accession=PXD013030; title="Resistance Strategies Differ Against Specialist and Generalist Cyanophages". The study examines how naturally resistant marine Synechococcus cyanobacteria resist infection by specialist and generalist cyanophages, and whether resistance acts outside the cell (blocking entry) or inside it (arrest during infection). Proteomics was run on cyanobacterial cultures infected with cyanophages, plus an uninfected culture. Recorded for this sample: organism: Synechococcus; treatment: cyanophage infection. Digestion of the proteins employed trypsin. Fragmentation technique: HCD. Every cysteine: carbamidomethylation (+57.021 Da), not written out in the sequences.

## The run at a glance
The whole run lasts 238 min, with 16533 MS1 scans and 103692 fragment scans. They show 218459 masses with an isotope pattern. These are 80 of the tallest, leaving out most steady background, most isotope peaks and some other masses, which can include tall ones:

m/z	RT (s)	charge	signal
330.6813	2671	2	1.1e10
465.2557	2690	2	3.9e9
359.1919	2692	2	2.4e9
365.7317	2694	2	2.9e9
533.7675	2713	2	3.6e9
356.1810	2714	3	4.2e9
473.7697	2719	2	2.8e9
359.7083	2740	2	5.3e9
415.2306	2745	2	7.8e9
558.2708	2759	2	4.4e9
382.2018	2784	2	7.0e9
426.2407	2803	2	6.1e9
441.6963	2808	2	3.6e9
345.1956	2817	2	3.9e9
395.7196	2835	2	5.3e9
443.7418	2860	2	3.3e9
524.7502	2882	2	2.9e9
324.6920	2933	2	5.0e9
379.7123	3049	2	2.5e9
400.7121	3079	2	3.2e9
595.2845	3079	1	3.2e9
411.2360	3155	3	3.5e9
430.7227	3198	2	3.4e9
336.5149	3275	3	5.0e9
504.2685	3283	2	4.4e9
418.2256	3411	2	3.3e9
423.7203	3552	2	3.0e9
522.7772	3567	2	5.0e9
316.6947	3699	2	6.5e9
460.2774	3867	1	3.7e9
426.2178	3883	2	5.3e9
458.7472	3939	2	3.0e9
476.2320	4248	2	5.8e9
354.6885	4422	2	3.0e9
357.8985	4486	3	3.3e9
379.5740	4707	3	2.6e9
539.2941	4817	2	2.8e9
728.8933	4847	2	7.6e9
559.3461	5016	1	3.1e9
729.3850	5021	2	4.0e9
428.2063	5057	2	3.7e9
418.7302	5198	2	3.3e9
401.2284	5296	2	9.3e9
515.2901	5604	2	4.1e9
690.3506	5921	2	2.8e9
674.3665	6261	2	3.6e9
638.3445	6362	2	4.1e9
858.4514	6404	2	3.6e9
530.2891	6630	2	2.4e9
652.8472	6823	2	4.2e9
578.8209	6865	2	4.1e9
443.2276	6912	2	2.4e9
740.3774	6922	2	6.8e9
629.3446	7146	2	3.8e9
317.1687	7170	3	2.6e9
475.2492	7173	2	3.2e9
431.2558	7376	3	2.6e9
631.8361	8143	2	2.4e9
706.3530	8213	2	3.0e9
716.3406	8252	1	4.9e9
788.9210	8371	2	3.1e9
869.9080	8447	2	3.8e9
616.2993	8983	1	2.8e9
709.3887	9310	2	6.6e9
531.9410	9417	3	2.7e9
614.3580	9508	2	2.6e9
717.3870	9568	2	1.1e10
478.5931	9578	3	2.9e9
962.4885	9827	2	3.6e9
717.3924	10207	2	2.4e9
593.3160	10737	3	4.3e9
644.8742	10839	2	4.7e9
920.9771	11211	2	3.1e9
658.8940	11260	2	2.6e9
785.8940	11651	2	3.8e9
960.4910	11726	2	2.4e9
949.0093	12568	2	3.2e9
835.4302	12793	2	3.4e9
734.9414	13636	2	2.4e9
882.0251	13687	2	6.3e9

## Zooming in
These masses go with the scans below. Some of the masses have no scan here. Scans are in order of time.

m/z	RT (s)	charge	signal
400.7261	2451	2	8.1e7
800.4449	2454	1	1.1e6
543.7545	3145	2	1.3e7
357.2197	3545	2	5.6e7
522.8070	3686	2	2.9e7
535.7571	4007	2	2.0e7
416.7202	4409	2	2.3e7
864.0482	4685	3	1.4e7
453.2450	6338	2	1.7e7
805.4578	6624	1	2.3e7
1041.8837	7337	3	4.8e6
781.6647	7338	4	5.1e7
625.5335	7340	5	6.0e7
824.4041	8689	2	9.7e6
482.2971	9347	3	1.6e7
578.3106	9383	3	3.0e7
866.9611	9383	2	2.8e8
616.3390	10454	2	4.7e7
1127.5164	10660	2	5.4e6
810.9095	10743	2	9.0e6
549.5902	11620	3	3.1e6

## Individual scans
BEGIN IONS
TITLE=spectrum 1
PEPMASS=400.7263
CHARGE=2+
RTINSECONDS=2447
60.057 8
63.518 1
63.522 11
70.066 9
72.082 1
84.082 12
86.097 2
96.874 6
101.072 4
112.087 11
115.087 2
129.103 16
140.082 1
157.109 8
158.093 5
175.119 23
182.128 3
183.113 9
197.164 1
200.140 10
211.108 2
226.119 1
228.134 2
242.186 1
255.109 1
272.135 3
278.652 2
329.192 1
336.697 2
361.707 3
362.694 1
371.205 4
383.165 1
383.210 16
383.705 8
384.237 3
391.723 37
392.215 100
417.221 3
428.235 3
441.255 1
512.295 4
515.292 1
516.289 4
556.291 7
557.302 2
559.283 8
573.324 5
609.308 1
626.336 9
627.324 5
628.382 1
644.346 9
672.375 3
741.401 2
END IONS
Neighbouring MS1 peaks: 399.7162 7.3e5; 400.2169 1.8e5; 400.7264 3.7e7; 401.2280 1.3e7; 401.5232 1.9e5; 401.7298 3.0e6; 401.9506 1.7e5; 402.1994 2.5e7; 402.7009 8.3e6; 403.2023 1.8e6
Annotation:
ion	m/z
V immonium	72.082
Q immonium	101.072
R-NH3 immonium	112.087
y(1)-H2O	157.109
y(1)-NH3	158.093
y(1)	175.119
int. QV-CO	200.140
int. QV	228.134
y(2)-NH3	272.135
b(3)	384.237
p-H2O(2+)	391.723
p-NH3(2+)	392.215
y(4)	417.221
b(4)	441.255
b(5)	512.295
y(5)	516.289
b(6)-NH3	609.308
b(6)	626.336
y(6)-NH3	627.324
y(6)	644.346
Match: RQVGANR
Assignment confidence: highly likely, 90%

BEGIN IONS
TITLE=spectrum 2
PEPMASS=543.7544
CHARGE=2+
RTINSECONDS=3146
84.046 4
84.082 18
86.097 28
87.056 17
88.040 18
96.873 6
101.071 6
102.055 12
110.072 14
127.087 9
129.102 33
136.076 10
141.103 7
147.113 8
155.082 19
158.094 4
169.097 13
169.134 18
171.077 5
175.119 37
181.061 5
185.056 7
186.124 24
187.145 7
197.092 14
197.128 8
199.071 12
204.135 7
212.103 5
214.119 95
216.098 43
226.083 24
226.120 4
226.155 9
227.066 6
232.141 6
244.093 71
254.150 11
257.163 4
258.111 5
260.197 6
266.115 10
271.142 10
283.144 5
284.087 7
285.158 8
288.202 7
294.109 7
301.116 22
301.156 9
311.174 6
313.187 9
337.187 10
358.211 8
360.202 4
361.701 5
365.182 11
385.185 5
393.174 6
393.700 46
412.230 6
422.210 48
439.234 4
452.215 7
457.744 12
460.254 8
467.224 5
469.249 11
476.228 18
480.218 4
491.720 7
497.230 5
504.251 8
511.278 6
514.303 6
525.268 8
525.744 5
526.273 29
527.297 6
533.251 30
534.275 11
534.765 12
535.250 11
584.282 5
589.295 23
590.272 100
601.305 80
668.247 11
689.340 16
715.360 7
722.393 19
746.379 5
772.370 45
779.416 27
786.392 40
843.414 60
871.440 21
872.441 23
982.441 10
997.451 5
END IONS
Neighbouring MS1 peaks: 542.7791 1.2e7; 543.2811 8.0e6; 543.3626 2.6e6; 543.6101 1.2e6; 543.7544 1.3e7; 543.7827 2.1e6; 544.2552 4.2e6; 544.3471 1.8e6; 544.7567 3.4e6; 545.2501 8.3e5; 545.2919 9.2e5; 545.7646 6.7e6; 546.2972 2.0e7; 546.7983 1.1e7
Annotation:
ion	m/z
E-H2O immonium	84.046
a(1)	87.056
E immonium	102.055
y(1)-NH3	158.094
y(1)	175.119
int. GGP	212.103
int. VGG	214.119
a(2)	216.098
b(2)-H2O	226.083
b(2)-NH3	227.066
b(2)	244.093
int. GPV	254.150
b(3)-NH3	284.087
b(3)	301.116
int. GPVG	311.174
y(8)-CH4SO(2+)	361.701
y(8)-NH3(2+)	385.185
y(8)(2+)	393.700
y(4)-CH4SO	412.230
y(9)(2+)	422.210
y(5)-CH4SO	469.249
y(4)	476.228
b(5)	497.230
y(6)-CH4SO	526.273
y(5)	533.251
y(6)	590.272
y(7)	689.340
y(8)-CH4SO	722.393
y(9)-CH4SO	779.416
y(8)	786.392
y(9)	843.414
Match: NEGPVGGPGM[Oxidation]R
Assignment confidence: almost certain, 98%

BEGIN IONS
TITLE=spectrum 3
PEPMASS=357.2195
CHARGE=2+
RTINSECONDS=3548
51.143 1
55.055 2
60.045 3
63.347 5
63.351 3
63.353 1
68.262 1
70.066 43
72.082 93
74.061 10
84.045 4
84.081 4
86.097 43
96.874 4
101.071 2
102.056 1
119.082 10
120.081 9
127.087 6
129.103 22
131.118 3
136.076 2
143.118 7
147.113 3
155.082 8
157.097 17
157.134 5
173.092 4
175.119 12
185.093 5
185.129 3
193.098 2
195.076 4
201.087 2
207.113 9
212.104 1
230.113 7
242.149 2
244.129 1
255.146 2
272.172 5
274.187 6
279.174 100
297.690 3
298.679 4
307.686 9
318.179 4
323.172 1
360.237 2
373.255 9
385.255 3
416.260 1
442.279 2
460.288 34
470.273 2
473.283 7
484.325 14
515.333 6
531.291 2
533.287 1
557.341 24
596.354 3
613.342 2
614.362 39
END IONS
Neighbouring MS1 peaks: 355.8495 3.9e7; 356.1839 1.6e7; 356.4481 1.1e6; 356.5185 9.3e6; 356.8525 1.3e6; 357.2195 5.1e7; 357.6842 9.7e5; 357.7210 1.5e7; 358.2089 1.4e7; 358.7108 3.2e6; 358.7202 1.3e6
Annotation:
ion	m/z
S immonium	60.045
P immonium	70.066
V immonium	72.082
int. GP-CO	127.087
a(2)	129.103
int. GP	155.082
b(2)	157.097
y(1)	175.119
int. PS	185.093
y(2)	274.187
y(5)(2+)	279.174
y(6)-H2O(2+)	298.679
y(6)(2+)	307.686
b(4)-H2O	323.172
y(3)	373.255
y(4)-H2O	442.279
y(4)	460.288
y(5)	557.341
y(6)-H2O	596.354
y(6)	614.362
Match: VGPSVVR
Assignment confidence: almost certain, 99%

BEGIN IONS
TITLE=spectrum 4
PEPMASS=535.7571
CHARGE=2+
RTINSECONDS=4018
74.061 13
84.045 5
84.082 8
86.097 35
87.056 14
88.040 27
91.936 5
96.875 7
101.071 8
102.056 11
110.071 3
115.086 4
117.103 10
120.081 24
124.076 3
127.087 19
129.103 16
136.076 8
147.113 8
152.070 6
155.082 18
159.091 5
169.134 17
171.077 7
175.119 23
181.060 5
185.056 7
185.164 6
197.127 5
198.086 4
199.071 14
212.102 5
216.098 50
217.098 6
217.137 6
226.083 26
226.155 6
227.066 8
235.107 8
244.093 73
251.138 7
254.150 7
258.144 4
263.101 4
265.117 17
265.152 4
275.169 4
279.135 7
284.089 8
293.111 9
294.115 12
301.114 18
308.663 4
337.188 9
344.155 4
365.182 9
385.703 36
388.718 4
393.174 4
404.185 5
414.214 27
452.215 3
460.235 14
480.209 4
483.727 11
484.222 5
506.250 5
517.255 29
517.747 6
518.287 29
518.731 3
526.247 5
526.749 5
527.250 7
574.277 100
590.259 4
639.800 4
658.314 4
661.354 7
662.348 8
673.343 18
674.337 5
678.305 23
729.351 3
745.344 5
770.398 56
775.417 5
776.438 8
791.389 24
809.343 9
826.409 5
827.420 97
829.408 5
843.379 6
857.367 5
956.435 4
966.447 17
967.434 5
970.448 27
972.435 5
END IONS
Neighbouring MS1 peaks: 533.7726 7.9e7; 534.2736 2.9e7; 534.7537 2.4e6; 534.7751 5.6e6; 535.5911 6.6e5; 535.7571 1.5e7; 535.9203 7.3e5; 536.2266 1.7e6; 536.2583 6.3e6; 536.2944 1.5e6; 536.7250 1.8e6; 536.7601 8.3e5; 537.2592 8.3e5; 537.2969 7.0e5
Compared with scan 2, the neutral mass is about 15.99 Da lighter. Recurring here: scan 2's b(2), b(3) and y(1). Moved by the same mass: scan 2's y(4) to 460.235, y(5) to 517.255, y(6) to 574.277, y(7) to 673.343, y(8) to 770.398.
Annotation:
ion	m/z
E-H2O immonium	84.045
a(1)	87.056
E immonium	102.056
int. GP-CO	127.087
int. GP	155.082
int. PV-CO	169.134
y(1)	175.119
int. PV	197.127
int. GGP	212.102
a(2)	216.098
b(2)-H2O	226.083
b(2)-NH3	227.066
b(2)	244.093
int. GPV	254.150
b(3)-NH3	284.089
b(3)	301.114
y(8)(2+)	385.703
y(9)(2+)	414.214
y(4)	460.235
b(5)-NH3	480.209
y(5)	517.255
p-H2O(2+)	526.749
y(6)	574.277
y(7)	673.343
y(8)	770.398
y(9)	827.420
Match: NEGPVGGPGMR
Assignment confidence: almost certain, 99%

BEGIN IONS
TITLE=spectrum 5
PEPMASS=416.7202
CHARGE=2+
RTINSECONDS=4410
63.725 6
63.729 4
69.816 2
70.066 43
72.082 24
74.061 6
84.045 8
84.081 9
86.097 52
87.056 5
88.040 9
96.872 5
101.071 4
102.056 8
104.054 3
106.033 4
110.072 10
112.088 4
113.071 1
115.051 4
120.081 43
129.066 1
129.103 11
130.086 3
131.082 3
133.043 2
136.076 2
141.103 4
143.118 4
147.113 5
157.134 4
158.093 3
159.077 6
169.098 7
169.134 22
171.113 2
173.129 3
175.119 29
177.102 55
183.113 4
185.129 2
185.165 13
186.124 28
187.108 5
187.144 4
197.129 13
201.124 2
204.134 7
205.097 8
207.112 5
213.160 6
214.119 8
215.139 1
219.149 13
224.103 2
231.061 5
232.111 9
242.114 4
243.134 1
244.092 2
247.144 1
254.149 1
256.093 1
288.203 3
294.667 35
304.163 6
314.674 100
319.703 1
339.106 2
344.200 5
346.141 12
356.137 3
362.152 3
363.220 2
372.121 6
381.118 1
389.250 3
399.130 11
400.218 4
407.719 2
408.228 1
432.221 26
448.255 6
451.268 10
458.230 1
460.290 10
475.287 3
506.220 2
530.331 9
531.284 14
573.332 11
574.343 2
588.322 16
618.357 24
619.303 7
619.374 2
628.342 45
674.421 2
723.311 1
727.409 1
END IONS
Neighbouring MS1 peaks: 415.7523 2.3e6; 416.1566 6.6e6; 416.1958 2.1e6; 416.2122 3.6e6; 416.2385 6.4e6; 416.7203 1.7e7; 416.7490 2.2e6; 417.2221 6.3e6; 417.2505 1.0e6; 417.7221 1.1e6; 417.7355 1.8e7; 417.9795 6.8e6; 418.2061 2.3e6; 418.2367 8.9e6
Annotation:
ion	m/z
P immonium	70.066
V immonium	72.082
E-H2O immonium	84.045
Q immonium	101.071
E immonium	102.056
R-NH3 immonium	112.088
F immonium	120.081
y(1)-NH3	158.093
int. PV-CO	169.134
y(1)	175.119
a(2)	177.102
int. PV	197.129
b(2)	205.097
y(2)	304.163
y(5)(2+)	314.674
int. FPV	344.200
p-H2O(2+)	407.719
y(3)	432.221
y(4)	531.284
y(5)	628.342
Match: GFPVQER
Assignment confidence: more likely than not, 70%

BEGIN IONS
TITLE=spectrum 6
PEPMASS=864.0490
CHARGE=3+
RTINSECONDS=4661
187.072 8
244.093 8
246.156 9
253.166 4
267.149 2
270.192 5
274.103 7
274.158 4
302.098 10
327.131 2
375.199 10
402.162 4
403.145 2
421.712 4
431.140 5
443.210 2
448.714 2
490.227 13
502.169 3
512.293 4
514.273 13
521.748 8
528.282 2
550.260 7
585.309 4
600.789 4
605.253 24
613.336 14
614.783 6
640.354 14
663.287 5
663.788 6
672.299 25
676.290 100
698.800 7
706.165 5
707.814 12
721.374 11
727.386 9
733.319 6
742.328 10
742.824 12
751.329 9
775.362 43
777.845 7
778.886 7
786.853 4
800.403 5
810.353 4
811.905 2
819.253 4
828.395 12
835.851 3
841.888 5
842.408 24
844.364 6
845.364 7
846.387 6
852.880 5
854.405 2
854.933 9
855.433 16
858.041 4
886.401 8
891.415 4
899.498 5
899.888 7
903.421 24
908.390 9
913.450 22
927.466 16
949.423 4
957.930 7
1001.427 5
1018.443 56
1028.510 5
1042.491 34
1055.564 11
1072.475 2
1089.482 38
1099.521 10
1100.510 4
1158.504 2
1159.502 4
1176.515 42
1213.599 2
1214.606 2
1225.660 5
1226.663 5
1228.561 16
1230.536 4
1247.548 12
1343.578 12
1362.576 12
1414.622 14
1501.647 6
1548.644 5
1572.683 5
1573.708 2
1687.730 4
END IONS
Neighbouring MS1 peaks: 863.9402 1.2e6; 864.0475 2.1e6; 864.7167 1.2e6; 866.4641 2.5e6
Annotation:
ion	m/z
int. DA	187.072
int. DQ	244.093
y(2)	246.156
b(2)-NH3	253.166
b(2)	270.192
int. SDA	274.103
int. GED	302.098
y(3)	375.199
int. QSDA	402.162
int. SDAE	403.145
b(7)(2+)	421.712
int. EGED	431.140
y(8)-H2O(2+)	443.210
b(8)-NH3(2+)	448.714
y(4)	490.227
b(4)	512.293
b(9)(2+)	521.748
b(10)(2+)	550.260
y(5)	605.253
b(11)(2+)	614.783
b(5)	640.354
b(12)-H2O(2+)	663.287
b(12)-NH3(2+)	663.788
b(12)(2+)	672.299
y(6)	676.290
b(13)-H2O(2+)	698.800
b(13)(2+)	707.814
b(6)	727.386
b(14)-H2O(2+)	742.328
b(14)-NH3(2+)	742.824
b(14)(2+)	751.329
y(7)	775.362
b(15)-H2O(2+)	777.845
b(15)(2+)	786.853
b(16)-NH3(2+)	835.851
b(7)	842.408
b(16)(2+)	844.364
p-H2O(3+)	858.041
y(8)-NH3	886.401
b(17)-NH3(2+)	899.888
y(8)	903.421
b(17)(2+)	908.390
b(8)	913.450
b(18)-NH3(2+)	949.423
b(18)(2+)	957.930
y(9)-NH3	1001.427
y(9)	1018.443
b(9)	1042.491
y(10)	1089.482
b(10)	1099.521
y(11)-H2O	1158.504
y(11)-NH3	1159.502
y(11)	1176.515
b(11)	1228.561
y(12)-NH3	1230.536
y(12)	1247.548
b(12)	1343.578
y(13)	1362.576
b(13)	1414.622
b(14)	1501.647
y(15)	1548.644
b(15)	1572.683
b(16)	1687.730
Match: LRQNQSDAEGEDASADQVADDEAR
Assignment confidence: almost certain, 99%

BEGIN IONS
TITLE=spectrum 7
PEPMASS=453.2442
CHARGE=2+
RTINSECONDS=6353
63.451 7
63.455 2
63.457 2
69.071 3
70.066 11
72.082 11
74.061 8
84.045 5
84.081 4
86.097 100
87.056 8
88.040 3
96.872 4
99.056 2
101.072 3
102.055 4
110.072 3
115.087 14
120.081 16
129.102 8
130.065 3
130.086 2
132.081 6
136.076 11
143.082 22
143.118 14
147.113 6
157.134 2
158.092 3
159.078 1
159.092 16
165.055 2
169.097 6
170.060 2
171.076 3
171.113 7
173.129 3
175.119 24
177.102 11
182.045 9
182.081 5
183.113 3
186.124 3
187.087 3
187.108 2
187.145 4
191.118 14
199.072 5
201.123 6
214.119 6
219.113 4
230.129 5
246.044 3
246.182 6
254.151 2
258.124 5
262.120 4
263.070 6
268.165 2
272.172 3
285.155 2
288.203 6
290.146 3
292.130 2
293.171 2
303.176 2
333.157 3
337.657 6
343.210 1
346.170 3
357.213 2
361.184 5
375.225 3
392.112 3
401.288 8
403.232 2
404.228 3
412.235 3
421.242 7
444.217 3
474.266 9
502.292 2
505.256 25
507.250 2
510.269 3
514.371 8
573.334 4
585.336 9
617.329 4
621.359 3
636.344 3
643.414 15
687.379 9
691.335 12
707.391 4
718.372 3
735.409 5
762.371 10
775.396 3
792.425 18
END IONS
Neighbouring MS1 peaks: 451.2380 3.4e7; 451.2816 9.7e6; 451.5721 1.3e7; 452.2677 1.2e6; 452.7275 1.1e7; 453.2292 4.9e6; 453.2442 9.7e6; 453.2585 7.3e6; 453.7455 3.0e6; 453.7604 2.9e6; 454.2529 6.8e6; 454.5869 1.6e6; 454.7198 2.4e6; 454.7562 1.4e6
Annotation:
ion	m/z
V immonium	72.082
L/I immonium	86.097
N immonium	87.056
D immonium	88.040
F immonium	120.081
y(1)-NH3	158.092
y(1)	175.119
a(2)	191.118
b(2)	219.113
y(2)	290.146
b(3)	333.157
y(3)	361.184
y(4)	474.266
y(5)	573.334
y(6)	687.379
Match: AFNVIADR
Assignment confidence: highly likely, 85%
Another precursor seems to contribute: IGNFVEVK (2+), giving y(1) 147.113, b(2) 171.113, y(2) 246.182, b(3) 285.155, y(3) 375.225, y(5) 621.359, y(6) 735.409, y(7) 792.425

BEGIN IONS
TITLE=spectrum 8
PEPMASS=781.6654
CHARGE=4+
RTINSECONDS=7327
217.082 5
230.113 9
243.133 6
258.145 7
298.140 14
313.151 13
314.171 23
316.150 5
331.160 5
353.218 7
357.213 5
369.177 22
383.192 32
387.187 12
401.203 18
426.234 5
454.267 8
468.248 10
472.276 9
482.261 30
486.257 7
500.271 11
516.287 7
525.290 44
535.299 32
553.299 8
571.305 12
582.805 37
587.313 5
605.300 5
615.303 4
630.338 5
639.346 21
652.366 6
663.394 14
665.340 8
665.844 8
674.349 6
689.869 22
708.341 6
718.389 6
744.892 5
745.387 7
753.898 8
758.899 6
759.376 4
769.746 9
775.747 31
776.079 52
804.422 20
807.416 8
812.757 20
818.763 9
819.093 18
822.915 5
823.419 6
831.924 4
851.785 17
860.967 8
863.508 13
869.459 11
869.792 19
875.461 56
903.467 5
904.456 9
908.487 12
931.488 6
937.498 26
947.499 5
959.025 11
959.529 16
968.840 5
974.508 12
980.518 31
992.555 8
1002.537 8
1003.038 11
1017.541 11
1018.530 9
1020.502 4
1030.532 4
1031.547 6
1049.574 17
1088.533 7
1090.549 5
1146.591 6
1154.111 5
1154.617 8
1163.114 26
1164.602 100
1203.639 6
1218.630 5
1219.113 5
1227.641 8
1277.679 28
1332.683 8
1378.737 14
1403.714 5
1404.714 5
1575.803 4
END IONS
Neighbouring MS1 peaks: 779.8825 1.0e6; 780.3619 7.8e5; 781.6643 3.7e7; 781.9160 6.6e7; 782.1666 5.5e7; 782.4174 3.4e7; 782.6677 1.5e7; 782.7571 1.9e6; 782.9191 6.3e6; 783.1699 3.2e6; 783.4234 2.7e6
Annotation:
ion	m/z
int. ES	217.082
int. TQ	230.113
int. IE	243.133
int. SVA	258.145
int. ESV-H2O	298.140
int. TQT-H2O	313.151
b(3)	314.171
int. ESV	316.150
int. TQT	331.160
int. SVAV	357.213
b(4)-H2O	383.192
int. ESVA	387.187
b(4)	401.203
a(5)	472.276
b(5)-H2O	482.261
b(5)	500.271
y(10)-H2O(2+)	516.287
y(10)(2+)	525.290
y(5)	535.299
b(6)-H2O	553.299
b(6)	571.305
y(11)(2+)	582.805
int. PSHSPV	605.300
y(12)-H2O(2+)	630.338
y(12)(2+)	639.346
b(7)-H2O	652.366
y(6)	663.394
y(13)(2+)	689.869
y(14)-H2O(2+)	744.892
y(14)-NH3(2+)	745.387
y(14)(2+)	753.898
b(15)(2+)	758.899
y(22)(3+)	775.747
y(22)(3+) 13C	776.079
y(15)(2+)	804.422
y(23)(3+)	818.763
y(23)(3+) 13C	819.093
y(24)(3+)	851.785
y(16)(2+)	860.967
y(8)	863.508
y(25)(3+)	875.461
y(26)(3+)	908.487
y(27)(3+)	937.498
b(28)(3+)	947.499
y(18)(2+)	959.025
y(18)(2+) 13C	959.529
b(19)(2+)	980.518
y(9)	992.555
y(19)(2+)	1002.537
y(19)(2+) 13C	1003.038
y(10)	1049.574
y(11)-H2O	1146.591
y(22)-H2O(2+)	1154.111
y(22)-H2O(2+) 13C	1154.617
y(22)(2+)	1163.114
y(11)	1164.602
y(23)-H2O(2+)	1218.630
y(23)-NH3(2+)	1219.113
y(23)(2+)	1227.641
y(12)	1277.679
y(13)	1378.737
b(14)	1403.714
b(14) 13C	1404.714
Match: AIESVAVEPSHSPVITQTIN[Deamidated]GETVKPGPHK
Assignment confidence: almost certain, 99%

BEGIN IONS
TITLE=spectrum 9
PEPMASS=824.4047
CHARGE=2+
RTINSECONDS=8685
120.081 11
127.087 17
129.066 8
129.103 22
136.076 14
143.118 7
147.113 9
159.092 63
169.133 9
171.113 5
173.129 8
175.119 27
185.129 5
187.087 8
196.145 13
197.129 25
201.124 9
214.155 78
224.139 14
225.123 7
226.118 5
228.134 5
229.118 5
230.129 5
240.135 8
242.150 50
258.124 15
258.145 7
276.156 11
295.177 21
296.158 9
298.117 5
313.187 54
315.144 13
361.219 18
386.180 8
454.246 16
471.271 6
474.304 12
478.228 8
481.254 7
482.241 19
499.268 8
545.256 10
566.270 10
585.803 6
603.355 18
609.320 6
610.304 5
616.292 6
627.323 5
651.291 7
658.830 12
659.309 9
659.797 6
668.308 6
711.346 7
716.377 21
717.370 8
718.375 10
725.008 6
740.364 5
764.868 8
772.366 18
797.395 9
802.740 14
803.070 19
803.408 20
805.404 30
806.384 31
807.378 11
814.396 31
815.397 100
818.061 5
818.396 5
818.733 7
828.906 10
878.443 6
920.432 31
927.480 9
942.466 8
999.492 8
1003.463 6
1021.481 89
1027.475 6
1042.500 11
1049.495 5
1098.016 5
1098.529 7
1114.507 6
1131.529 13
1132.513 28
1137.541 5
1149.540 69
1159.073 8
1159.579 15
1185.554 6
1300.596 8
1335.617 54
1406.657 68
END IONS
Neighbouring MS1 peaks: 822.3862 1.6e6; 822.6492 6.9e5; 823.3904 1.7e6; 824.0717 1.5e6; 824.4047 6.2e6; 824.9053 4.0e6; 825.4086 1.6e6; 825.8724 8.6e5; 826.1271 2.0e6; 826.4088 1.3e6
Annotation:
ion	m/z
W immonium	159.092
int. LS-CO	173.129
y(1)	175.119
int. IA	185.129
int. LS	201.124
a(2)	214.155
b(2)-H2O	224.139
b(2)-NH3	225.123
int. AW-CO	230.129
b(2)	242.150
int. AW	258.124
b(3)-H2O	295.177
b(3)-NH3	296.158
b(3)	313.187
int. WQ	315.144
y(3)	361.219
int. AWQ	386.180
a(4)	471.271
y(4)	474.304
b(4)-H2O	481.254
b(4)-NH3	482.241
b(4)	499.268
y(10)-H2O(2+)	566.270
b(5)-H2O	609.320
b(5)-NH3	610.304
b(5)	627.323
y(11)-H2O(2+)	659.309
y(11)-NH3(2+)	659.797
y(11)(2+)	668.308
b(6)-NH3	711.346
y(6)	718.375
y(7)	805.404
p-H2O(2+)	815.397
y(8)	920.432
y(9)-H2O	1003.463
y(9)	1021.481
y(10)-H2O	1131.529
y(10)-NH3	1132.513
y(10)	1149.540
y(11)	1335.617
y(12)	1406.657
Match: QIAWQTDSDELSVR
Assignment confidence: almost certain, 99%

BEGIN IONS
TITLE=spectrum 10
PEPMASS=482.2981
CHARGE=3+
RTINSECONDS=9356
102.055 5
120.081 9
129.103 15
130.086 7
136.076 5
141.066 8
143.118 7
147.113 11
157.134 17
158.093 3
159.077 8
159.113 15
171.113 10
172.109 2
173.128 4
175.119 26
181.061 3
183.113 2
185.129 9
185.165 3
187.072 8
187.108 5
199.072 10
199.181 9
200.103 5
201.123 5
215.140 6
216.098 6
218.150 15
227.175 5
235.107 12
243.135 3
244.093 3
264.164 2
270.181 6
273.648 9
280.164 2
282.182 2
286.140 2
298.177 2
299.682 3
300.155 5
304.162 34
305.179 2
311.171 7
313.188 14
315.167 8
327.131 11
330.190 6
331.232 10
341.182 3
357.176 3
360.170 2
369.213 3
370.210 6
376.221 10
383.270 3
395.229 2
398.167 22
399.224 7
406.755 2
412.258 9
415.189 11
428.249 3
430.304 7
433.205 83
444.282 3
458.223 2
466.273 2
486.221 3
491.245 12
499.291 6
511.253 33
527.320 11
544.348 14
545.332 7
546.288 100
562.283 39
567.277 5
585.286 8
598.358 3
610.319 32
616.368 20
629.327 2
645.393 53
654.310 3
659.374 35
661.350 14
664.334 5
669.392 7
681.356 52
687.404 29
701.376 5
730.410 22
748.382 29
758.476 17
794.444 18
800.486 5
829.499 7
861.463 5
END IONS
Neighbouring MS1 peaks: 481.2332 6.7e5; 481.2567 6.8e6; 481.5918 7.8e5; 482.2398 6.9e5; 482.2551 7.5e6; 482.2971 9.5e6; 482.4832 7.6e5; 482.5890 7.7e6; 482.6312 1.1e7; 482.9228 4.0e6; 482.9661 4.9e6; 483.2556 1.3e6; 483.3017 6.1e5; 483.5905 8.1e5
Annotation:
ion	m/z
y(1)-H2O	129.103
y(1)-NH3	130.086
y(1)	147.113
y(2)-NH3	201.123
y(2)	218.150
b(5)-H2O(2+)	264.164
b(6)-H2O(2+)	299.682
b(3)-H2O	313.188
int. TNV	315.167
y(3)	331.232
int. ITNV	428.249
y(4)	430.304
b(4)	444.282
b(10)-H2O(2+)	499.291
b(5)-H2O	527.320
y(5)	544.348
b(5)	545.332
b(6)-H2O	598.358
b(6)	616.368
y(6)	645.393
b(7)-H2O	669.392
b(7)	687.404
y(7)	758.476
b(8)	800.486
Match: KTTLTAAITNVLAK
Assignment confidence: almost certain, 99%

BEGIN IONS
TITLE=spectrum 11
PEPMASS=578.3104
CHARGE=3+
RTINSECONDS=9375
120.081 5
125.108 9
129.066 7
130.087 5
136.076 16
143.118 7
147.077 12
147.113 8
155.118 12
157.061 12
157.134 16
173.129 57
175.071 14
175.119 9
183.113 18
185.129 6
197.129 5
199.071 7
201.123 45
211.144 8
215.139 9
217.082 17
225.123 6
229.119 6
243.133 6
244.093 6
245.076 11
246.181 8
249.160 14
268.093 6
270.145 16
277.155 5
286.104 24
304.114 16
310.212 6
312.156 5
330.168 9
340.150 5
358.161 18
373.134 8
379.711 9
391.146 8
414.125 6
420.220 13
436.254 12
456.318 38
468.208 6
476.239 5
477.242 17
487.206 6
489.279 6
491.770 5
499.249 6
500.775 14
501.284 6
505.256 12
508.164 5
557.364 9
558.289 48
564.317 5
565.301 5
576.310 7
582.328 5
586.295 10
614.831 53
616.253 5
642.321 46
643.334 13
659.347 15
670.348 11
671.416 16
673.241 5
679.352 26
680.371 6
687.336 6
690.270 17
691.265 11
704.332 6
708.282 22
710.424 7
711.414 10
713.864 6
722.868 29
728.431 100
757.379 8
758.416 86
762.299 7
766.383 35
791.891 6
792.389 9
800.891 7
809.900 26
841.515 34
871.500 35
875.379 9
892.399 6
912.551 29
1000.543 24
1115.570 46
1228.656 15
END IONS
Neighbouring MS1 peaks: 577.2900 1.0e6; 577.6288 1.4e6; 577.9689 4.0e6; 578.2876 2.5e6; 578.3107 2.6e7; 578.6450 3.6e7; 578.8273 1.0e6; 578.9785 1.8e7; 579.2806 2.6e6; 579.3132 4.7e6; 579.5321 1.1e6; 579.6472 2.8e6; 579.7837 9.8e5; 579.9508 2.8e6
Annotation:
ion	m/z
y(1)-NH3	130.087
Y immonium	136.076
y(1)	147.113
y(2)	246.181
a(2)	249.160
b(2)	277.155
int. PLV	310.212
y(4)	456.318
int. YDDN	508.164
y(5)	557.364
b(6)-H2O	690.270
b(6)	708.282
y(7)-H2O	710.424
y(7)	728.431
y(8)	841.515
b(8)-NH3	875.379
b(8)	892.399
y(9)	912.551
Match: IYDDNSLAIGNTPLVK
Assignment confidence: almost certain, 99%

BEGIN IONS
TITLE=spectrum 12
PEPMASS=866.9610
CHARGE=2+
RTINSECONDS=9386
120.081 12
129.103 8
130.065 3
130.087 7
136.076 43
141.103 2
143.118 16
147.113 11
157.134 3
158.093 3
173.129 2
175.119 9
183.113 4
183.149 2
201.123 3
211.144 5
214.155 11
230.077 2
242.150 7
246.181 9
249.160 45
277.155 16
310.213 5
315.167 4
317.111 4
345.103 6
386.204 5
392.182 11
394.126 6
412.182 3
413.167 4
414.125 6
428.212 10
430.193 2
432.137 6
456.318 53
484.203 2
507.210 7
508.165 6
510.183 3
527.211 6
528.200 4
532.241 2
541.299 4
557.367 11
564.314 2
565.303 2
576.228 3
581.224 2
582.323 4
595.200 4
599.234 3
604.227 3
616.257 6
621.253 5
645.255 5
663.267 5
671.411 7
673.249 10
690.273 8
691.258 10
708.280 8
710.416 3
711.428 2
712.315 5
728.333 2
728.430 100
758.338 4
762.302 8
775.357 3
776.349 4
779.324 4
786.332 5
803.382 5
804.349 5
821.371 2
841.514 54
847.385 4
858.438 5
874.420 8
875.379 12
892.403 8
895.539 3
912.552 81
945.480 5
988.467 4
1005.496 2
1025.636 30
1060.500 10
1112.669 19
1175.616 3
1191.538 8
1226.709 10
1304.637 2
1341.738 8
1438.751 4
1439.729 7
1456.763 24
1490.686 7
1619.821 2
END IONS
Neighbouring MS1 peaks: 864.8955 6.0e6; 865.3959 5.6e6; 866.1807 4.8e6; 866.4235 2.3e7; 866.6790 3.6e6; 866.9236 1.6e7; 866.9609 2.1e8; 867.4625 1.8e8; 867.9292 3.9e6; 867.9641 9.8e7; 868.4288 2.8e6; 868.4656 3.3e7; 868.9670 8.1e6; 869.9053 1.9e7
The same neutral mass as scan 11, in a different charge state and at about the same time. Shared peaks include that scan's b(8), y(1), y(2), y(4), y(5), y(7), y(8) and y(9).
Annotation:
ion	m/z
y(1)-H2O	129.103
y(1)-NH3	130.087
Y immonium	136.076
y(1)	147.113
int. SL-CO	173.129
int. SL-H2O	183.113
int. PL-CO	183.149
int. SL	201.123
int. PL	211.144
int. DN	230.077
int. AIG	242.150
y(2)	246.181
a(2)	249.160
b(2)	277.155
int. PLV	310.213
int. NSL	315.167
int. DNS	317.111
int. DDN	345.103
int. NSLA	386.204
b(3)	392.182
int. YDD	394.126
int. DNSL	430.193
int. DDNS	432.137
y(4)	456.318
b(4)	507.210
int. YDDN	508.165
y(5)	557.367
b(5)-NH3	604.227
b(5)	621.253
y(6)	671.411
b(6)-H2O	690.273
b(6)-NH3	691.258
b(6)	708.280
y(7)-H2O	710.416
y(7)	728.430
b(7)-NH3	804.349
b(7)	821.371
y(8)	841.514
b(8)-NH3	875.379
b(8)	892.403
y(9)	912.552
b(9)-NH3	988.467
b(9)	1005.496
y(10)	1025.636
y(11)	1112.669
y(12)	1226.709
y(13)	1341.738
y(14)-H2O	1438.751
y(14)-NH3	1439.729
y(14)	1456.763
y(15)	1619.821
Match: IYDDNSLAIGNTPLVK
Assignment confidence: almost certain, 99%

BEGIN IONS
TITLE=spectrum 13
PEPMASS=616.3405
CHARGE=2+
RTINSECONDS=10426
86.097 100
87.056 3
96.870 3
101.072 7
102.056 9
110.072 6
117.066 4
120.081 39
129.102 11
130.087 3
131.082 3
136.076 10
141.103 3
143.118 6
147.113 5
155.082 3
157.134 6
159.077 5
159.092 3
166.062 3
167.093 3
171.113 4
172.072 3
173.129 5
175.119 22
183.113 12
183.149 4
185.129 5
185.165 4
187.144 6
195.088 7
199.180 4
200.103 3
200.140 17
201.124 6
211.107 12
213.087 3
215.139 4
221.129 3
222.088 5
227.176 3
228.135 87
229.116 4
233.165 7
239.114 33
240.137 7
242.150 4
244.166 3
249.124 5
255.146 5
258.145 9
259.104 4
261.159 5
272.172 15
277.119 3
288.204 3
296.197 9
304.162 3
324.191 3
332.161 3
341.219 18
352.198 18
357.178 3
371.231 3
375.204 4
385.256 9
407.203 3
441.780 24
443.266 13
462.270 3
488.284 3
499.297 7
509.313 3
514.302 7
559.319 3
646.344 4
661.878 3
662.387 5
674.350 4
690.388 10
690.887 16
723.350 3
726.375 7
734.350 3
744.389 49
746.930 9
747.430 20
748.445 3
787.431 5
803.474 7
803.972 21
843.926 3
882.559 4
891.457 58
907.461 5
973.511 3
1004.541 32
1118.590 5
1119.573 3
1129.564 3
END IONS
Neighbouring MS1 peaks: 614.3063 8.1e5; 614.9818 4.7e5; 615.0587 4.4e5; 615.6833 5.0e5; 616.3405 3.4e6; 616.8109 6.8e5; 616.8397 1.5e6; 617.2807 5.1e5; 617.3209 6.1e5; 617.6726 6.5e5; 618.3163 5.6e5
Annotation:
ion	m/z
L/I immonium	86.097
N immonium	87.056
E immonium	102.056
F immonium	120.081
y(1)	175.119
a(2)	200.140
b(2)-NH3	211.107
b(2)	228.135
int. LF-CO	233.165
int. FE-CO	249.124
y(2)-NH3	255.146
int. LF	261.159
y(2)	272.172
int. FE	277.119
b(3)-NH3	324.191
b(3)	341.219
int. NLF	375.204
y(3)	385.256
b(4)	488.284
y(4)	514.302
y(6)-H2O	726.375
y(6)	744.389
y(7)	891.457
y(8)	1004.541
y(9)	1118.590
Match: LNLFETELPR
Assignment confidence: almost certain, 99%

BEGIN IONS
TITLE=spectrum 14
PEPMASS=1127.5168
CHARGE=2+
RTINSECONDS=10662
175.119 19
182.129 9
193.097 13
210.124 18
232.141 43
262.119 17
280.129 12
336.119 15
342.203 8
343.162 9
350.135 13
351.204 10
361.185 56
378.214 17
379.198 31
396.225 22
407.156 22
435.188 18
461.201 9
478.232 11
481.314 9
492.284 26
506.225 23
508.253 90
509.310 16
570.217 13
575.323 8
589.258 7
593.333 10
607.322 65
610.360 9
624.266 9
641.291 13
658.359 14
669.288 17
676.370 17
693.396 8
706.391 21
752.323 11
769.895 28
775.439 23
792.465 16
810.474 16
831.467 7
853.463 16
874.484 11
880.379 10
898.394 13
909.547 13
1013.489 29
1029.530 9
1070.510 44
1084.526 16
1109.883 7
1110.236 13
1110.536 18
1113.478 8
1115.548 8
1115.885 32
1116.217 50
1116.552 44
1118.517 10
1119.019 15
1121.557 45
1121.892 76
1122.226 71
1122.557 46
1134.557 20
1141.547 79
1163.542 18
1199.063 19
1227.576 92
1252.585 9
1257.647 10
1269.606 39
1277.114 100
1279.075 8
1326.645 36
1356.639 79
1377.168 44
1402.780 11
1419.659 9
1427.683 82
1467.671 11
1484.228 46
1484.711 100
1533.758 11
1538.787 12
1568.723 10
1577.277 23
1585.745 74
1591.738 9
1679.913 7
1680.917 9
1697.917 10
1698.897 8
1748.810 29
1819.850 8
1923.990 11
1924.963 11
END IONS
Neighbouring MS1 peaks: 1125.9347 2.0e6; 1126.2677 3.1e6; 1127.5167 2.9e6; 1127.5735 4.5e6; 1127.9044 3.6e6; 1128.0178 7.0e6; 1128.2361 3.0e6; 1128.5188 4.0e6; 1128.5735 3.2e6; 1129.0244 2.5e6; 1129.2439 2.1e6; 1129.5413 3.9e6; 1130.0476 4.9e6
Annotation:
ion	m/z
y(1)	175.119
y(2)	232.141
int. GYD	336.119
int. YDA	350.135
y(3)	361.185
int. GYDA	407.156
b(4)	435.188
a(5)	478.232
b(5)	506.225
y(4)	508.253
y(5)	607.322
a(6)	641.291
b(6)	669.288
y(6)	706.391
b(7)-H2O	752.323
y(7)	853.463
b(8)-H2O	880.379
b(8)	898.394
y(8)	1013.489
y(9)	1084.526
b(10)	1113.478
p-H2O(2+)	1118.517
p-H2O(2+) 13C	1119.019
y(10)	1141.547
y(11)-NH3	1252.585
y(11)	1269.606
y(12)	1356.639
y(13)-NH3	1467.671
y(14)-NH3	1568.723
y(14)	1585.745
y(15)	1748.810
y(16)	1819.850
Match: VGYDAYTQSQGACFVVFEGR
Assignment confidence: almost certain, 99%

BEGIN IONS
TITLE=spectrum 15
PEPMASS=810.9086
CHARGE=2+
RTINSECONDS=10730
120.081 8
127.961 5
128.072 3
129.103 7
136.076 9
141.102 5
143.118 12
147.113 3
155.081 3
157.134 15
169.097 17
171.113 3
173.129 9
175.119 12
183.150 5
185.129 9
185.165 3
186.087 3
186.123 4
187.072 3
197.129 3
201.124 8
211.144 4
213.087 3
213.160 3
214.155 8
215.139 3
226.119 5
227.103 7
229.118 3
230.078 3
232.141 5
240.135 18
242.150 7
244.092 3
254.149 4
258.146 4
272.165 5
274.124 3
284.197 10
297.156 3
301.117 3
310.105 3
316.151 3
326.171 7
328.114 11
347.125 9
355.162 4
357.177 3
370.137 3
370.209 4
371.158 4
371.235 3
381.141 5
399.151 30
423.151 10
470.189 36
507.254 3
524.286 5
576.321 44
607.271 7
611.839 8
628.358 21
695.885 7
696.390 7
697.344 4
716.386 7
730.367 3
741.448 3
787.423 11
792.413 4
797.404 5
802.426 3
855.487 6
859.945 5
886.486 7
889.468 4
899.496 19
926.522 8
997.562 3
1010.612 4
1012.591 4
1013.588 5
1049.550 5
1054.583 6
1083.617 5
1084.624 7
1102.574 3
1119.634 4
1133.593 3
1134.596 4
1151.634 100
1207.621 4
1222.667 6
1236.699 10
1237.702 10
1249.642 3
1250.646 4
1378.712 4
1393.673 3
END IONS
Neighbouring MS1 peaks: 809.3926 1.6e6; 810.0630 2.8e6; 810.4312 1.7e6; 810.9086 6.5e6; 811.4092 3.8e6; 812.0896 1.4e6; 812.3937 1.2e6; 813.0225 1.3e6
Annotation:
ion	m/z
int. PA-CO	141.102
int. LG-CO	143.118
int. PG	155.081
int. PA	169.097
int. LG	171.113
y(1)	175.119
int. LP-CO	183.150
int. AN	186.087
int. LP	211.144
int. DP	213.087
int. APG	226.119
y(2)	232.141
int. PAA	240.135
int. AAPG	297.156
b(3)-H2O	310.105
b(3)	328.114
int. DPAA	355.162
int. AANL	370.209
a(4)	371.158
b(4)-H2O	381.141
b(4)	399.151
b(5)	470.189
int. PGAANL	524.286
y(11)(2+)	576.321
y(12)(2+)	611.839
y(5)	628.358
y(14)(2+)	695.885
y(14)(2+) 13C	696.390
y(6)	741.448
y(7)	855.487
y(8)	926.522
y(9)	997.562
y(10)	1054.583
y(11)	1151.634
y(12)	1222.667
Match: DDPAAPGAANLPWLGR
Assignment confidence: almost certain, 99%

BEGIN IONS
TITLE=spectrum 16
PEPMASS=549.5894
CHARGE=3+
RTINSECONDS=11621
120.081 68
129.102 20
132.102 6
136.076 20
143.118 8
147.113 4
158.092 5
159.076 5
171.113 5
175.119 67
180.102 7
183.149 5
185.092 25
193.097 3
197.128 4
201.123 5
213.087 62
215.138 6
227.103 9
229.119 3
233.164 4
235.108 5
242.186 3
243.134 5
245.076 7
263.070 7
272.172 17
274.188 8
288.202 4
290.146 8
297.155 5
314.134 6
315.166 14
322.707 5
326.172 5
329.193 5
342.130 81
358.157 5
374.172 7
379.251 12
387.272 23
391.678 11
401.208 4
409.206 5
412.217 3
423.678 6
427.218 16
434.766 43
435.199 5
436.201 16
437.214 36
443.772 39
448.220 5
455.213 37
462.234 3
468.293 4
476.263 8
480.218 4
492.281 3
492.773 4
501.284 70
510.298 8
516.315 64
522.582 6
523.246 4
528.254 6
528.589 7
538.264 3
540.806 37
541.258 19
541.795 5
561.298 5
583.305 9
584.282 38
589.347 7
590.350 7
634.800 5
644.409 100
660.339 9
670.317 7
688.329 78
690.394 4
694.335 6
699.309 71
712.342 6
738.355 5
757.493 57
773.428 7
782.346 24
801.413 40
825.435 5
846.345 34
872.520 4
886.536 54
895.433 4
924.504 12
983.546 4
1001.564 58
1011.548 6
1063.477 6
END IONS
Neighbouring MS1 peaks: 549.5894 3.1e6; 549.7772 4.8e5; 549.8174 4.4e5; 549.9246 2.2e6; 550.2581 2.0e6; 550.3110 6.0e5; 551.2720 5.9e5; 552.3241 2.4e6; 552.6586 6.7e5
Annotation:
ion	m/z
F immonium	120.081
y(1)-NH3	158.092
y(1)	175.119
y(2)	290.146
b(3)-H2O	297.155
b(3)	315.166
int. PEF	374.172
y(6)-CH4SO(2+)	391.678
b(7)(2+)	401.208
b(4)	412.217
y(6)(2+)	423.678
y(3)	437.214
y(7)-CH4SO(2+)	448.220
y(7)(2+)	480.218
b(5)-H2O	523.246
p-CH4SO(3+)	528.254
p-CH4SO(3+) 13C	528.589
b(5)	541.258
y(4)	584.282
a(6)	660.339
b(6)-H2O	670.317
b(6)	688.329
y(5)	699.309
y(6)-CH4SO	782.346
b(7)	801.413
y(6)	846.345
y(7)-CH4SO	895.433
b(9)	1063.477
Match: KGEPEFLM[Oxidation]DFFDR
Assignment confidence: almost certain, 99%

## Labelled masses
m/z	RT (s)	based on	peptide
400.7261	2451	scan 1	RQVGANR
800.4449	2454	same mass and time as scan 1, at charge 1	RQVGANR
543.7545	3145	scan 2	NEGPVGGPGM[Oxidation]R
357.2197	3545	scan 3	VGPSVVR
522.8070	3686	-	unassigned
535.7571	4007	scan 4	NEGPVGGPGMR
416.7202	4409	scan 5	GFPVQER (uncertain)
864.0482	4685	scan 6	LRQNQSDAEGEDASADQVADDEAR
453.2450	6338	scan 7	AFNVIADR
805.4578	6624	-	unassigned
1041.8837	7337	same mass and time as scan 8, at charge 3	AIESVAVEPSHSPVITQTIN[Deamidated]GETVKPGPHK
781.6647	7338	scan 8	AIESVAVEPSHSPVITQTIN[Deamidated]GETVKPGPHK
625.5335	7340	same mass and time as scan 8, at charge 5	AIESVAVEPSHSPVITQTIN[Deamidated]GETVKPGPHK
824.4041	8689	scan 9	QIAWQTDSDELSVR
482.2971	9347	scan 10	KTTLTAAITNVLAK
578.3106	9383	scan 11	IYDDNSLAIGNTPLVK
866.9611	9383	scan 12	IYDDNSLAIGNTPLVK
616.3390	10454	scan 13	LNLFETELPR
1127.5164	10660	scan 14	VGYDAYTQSQGACFVVFEGR
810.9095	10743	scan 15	DDPAAPGAANLPWLGR
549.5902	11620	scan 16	KGEPEFLM[Oxidation]DFFDR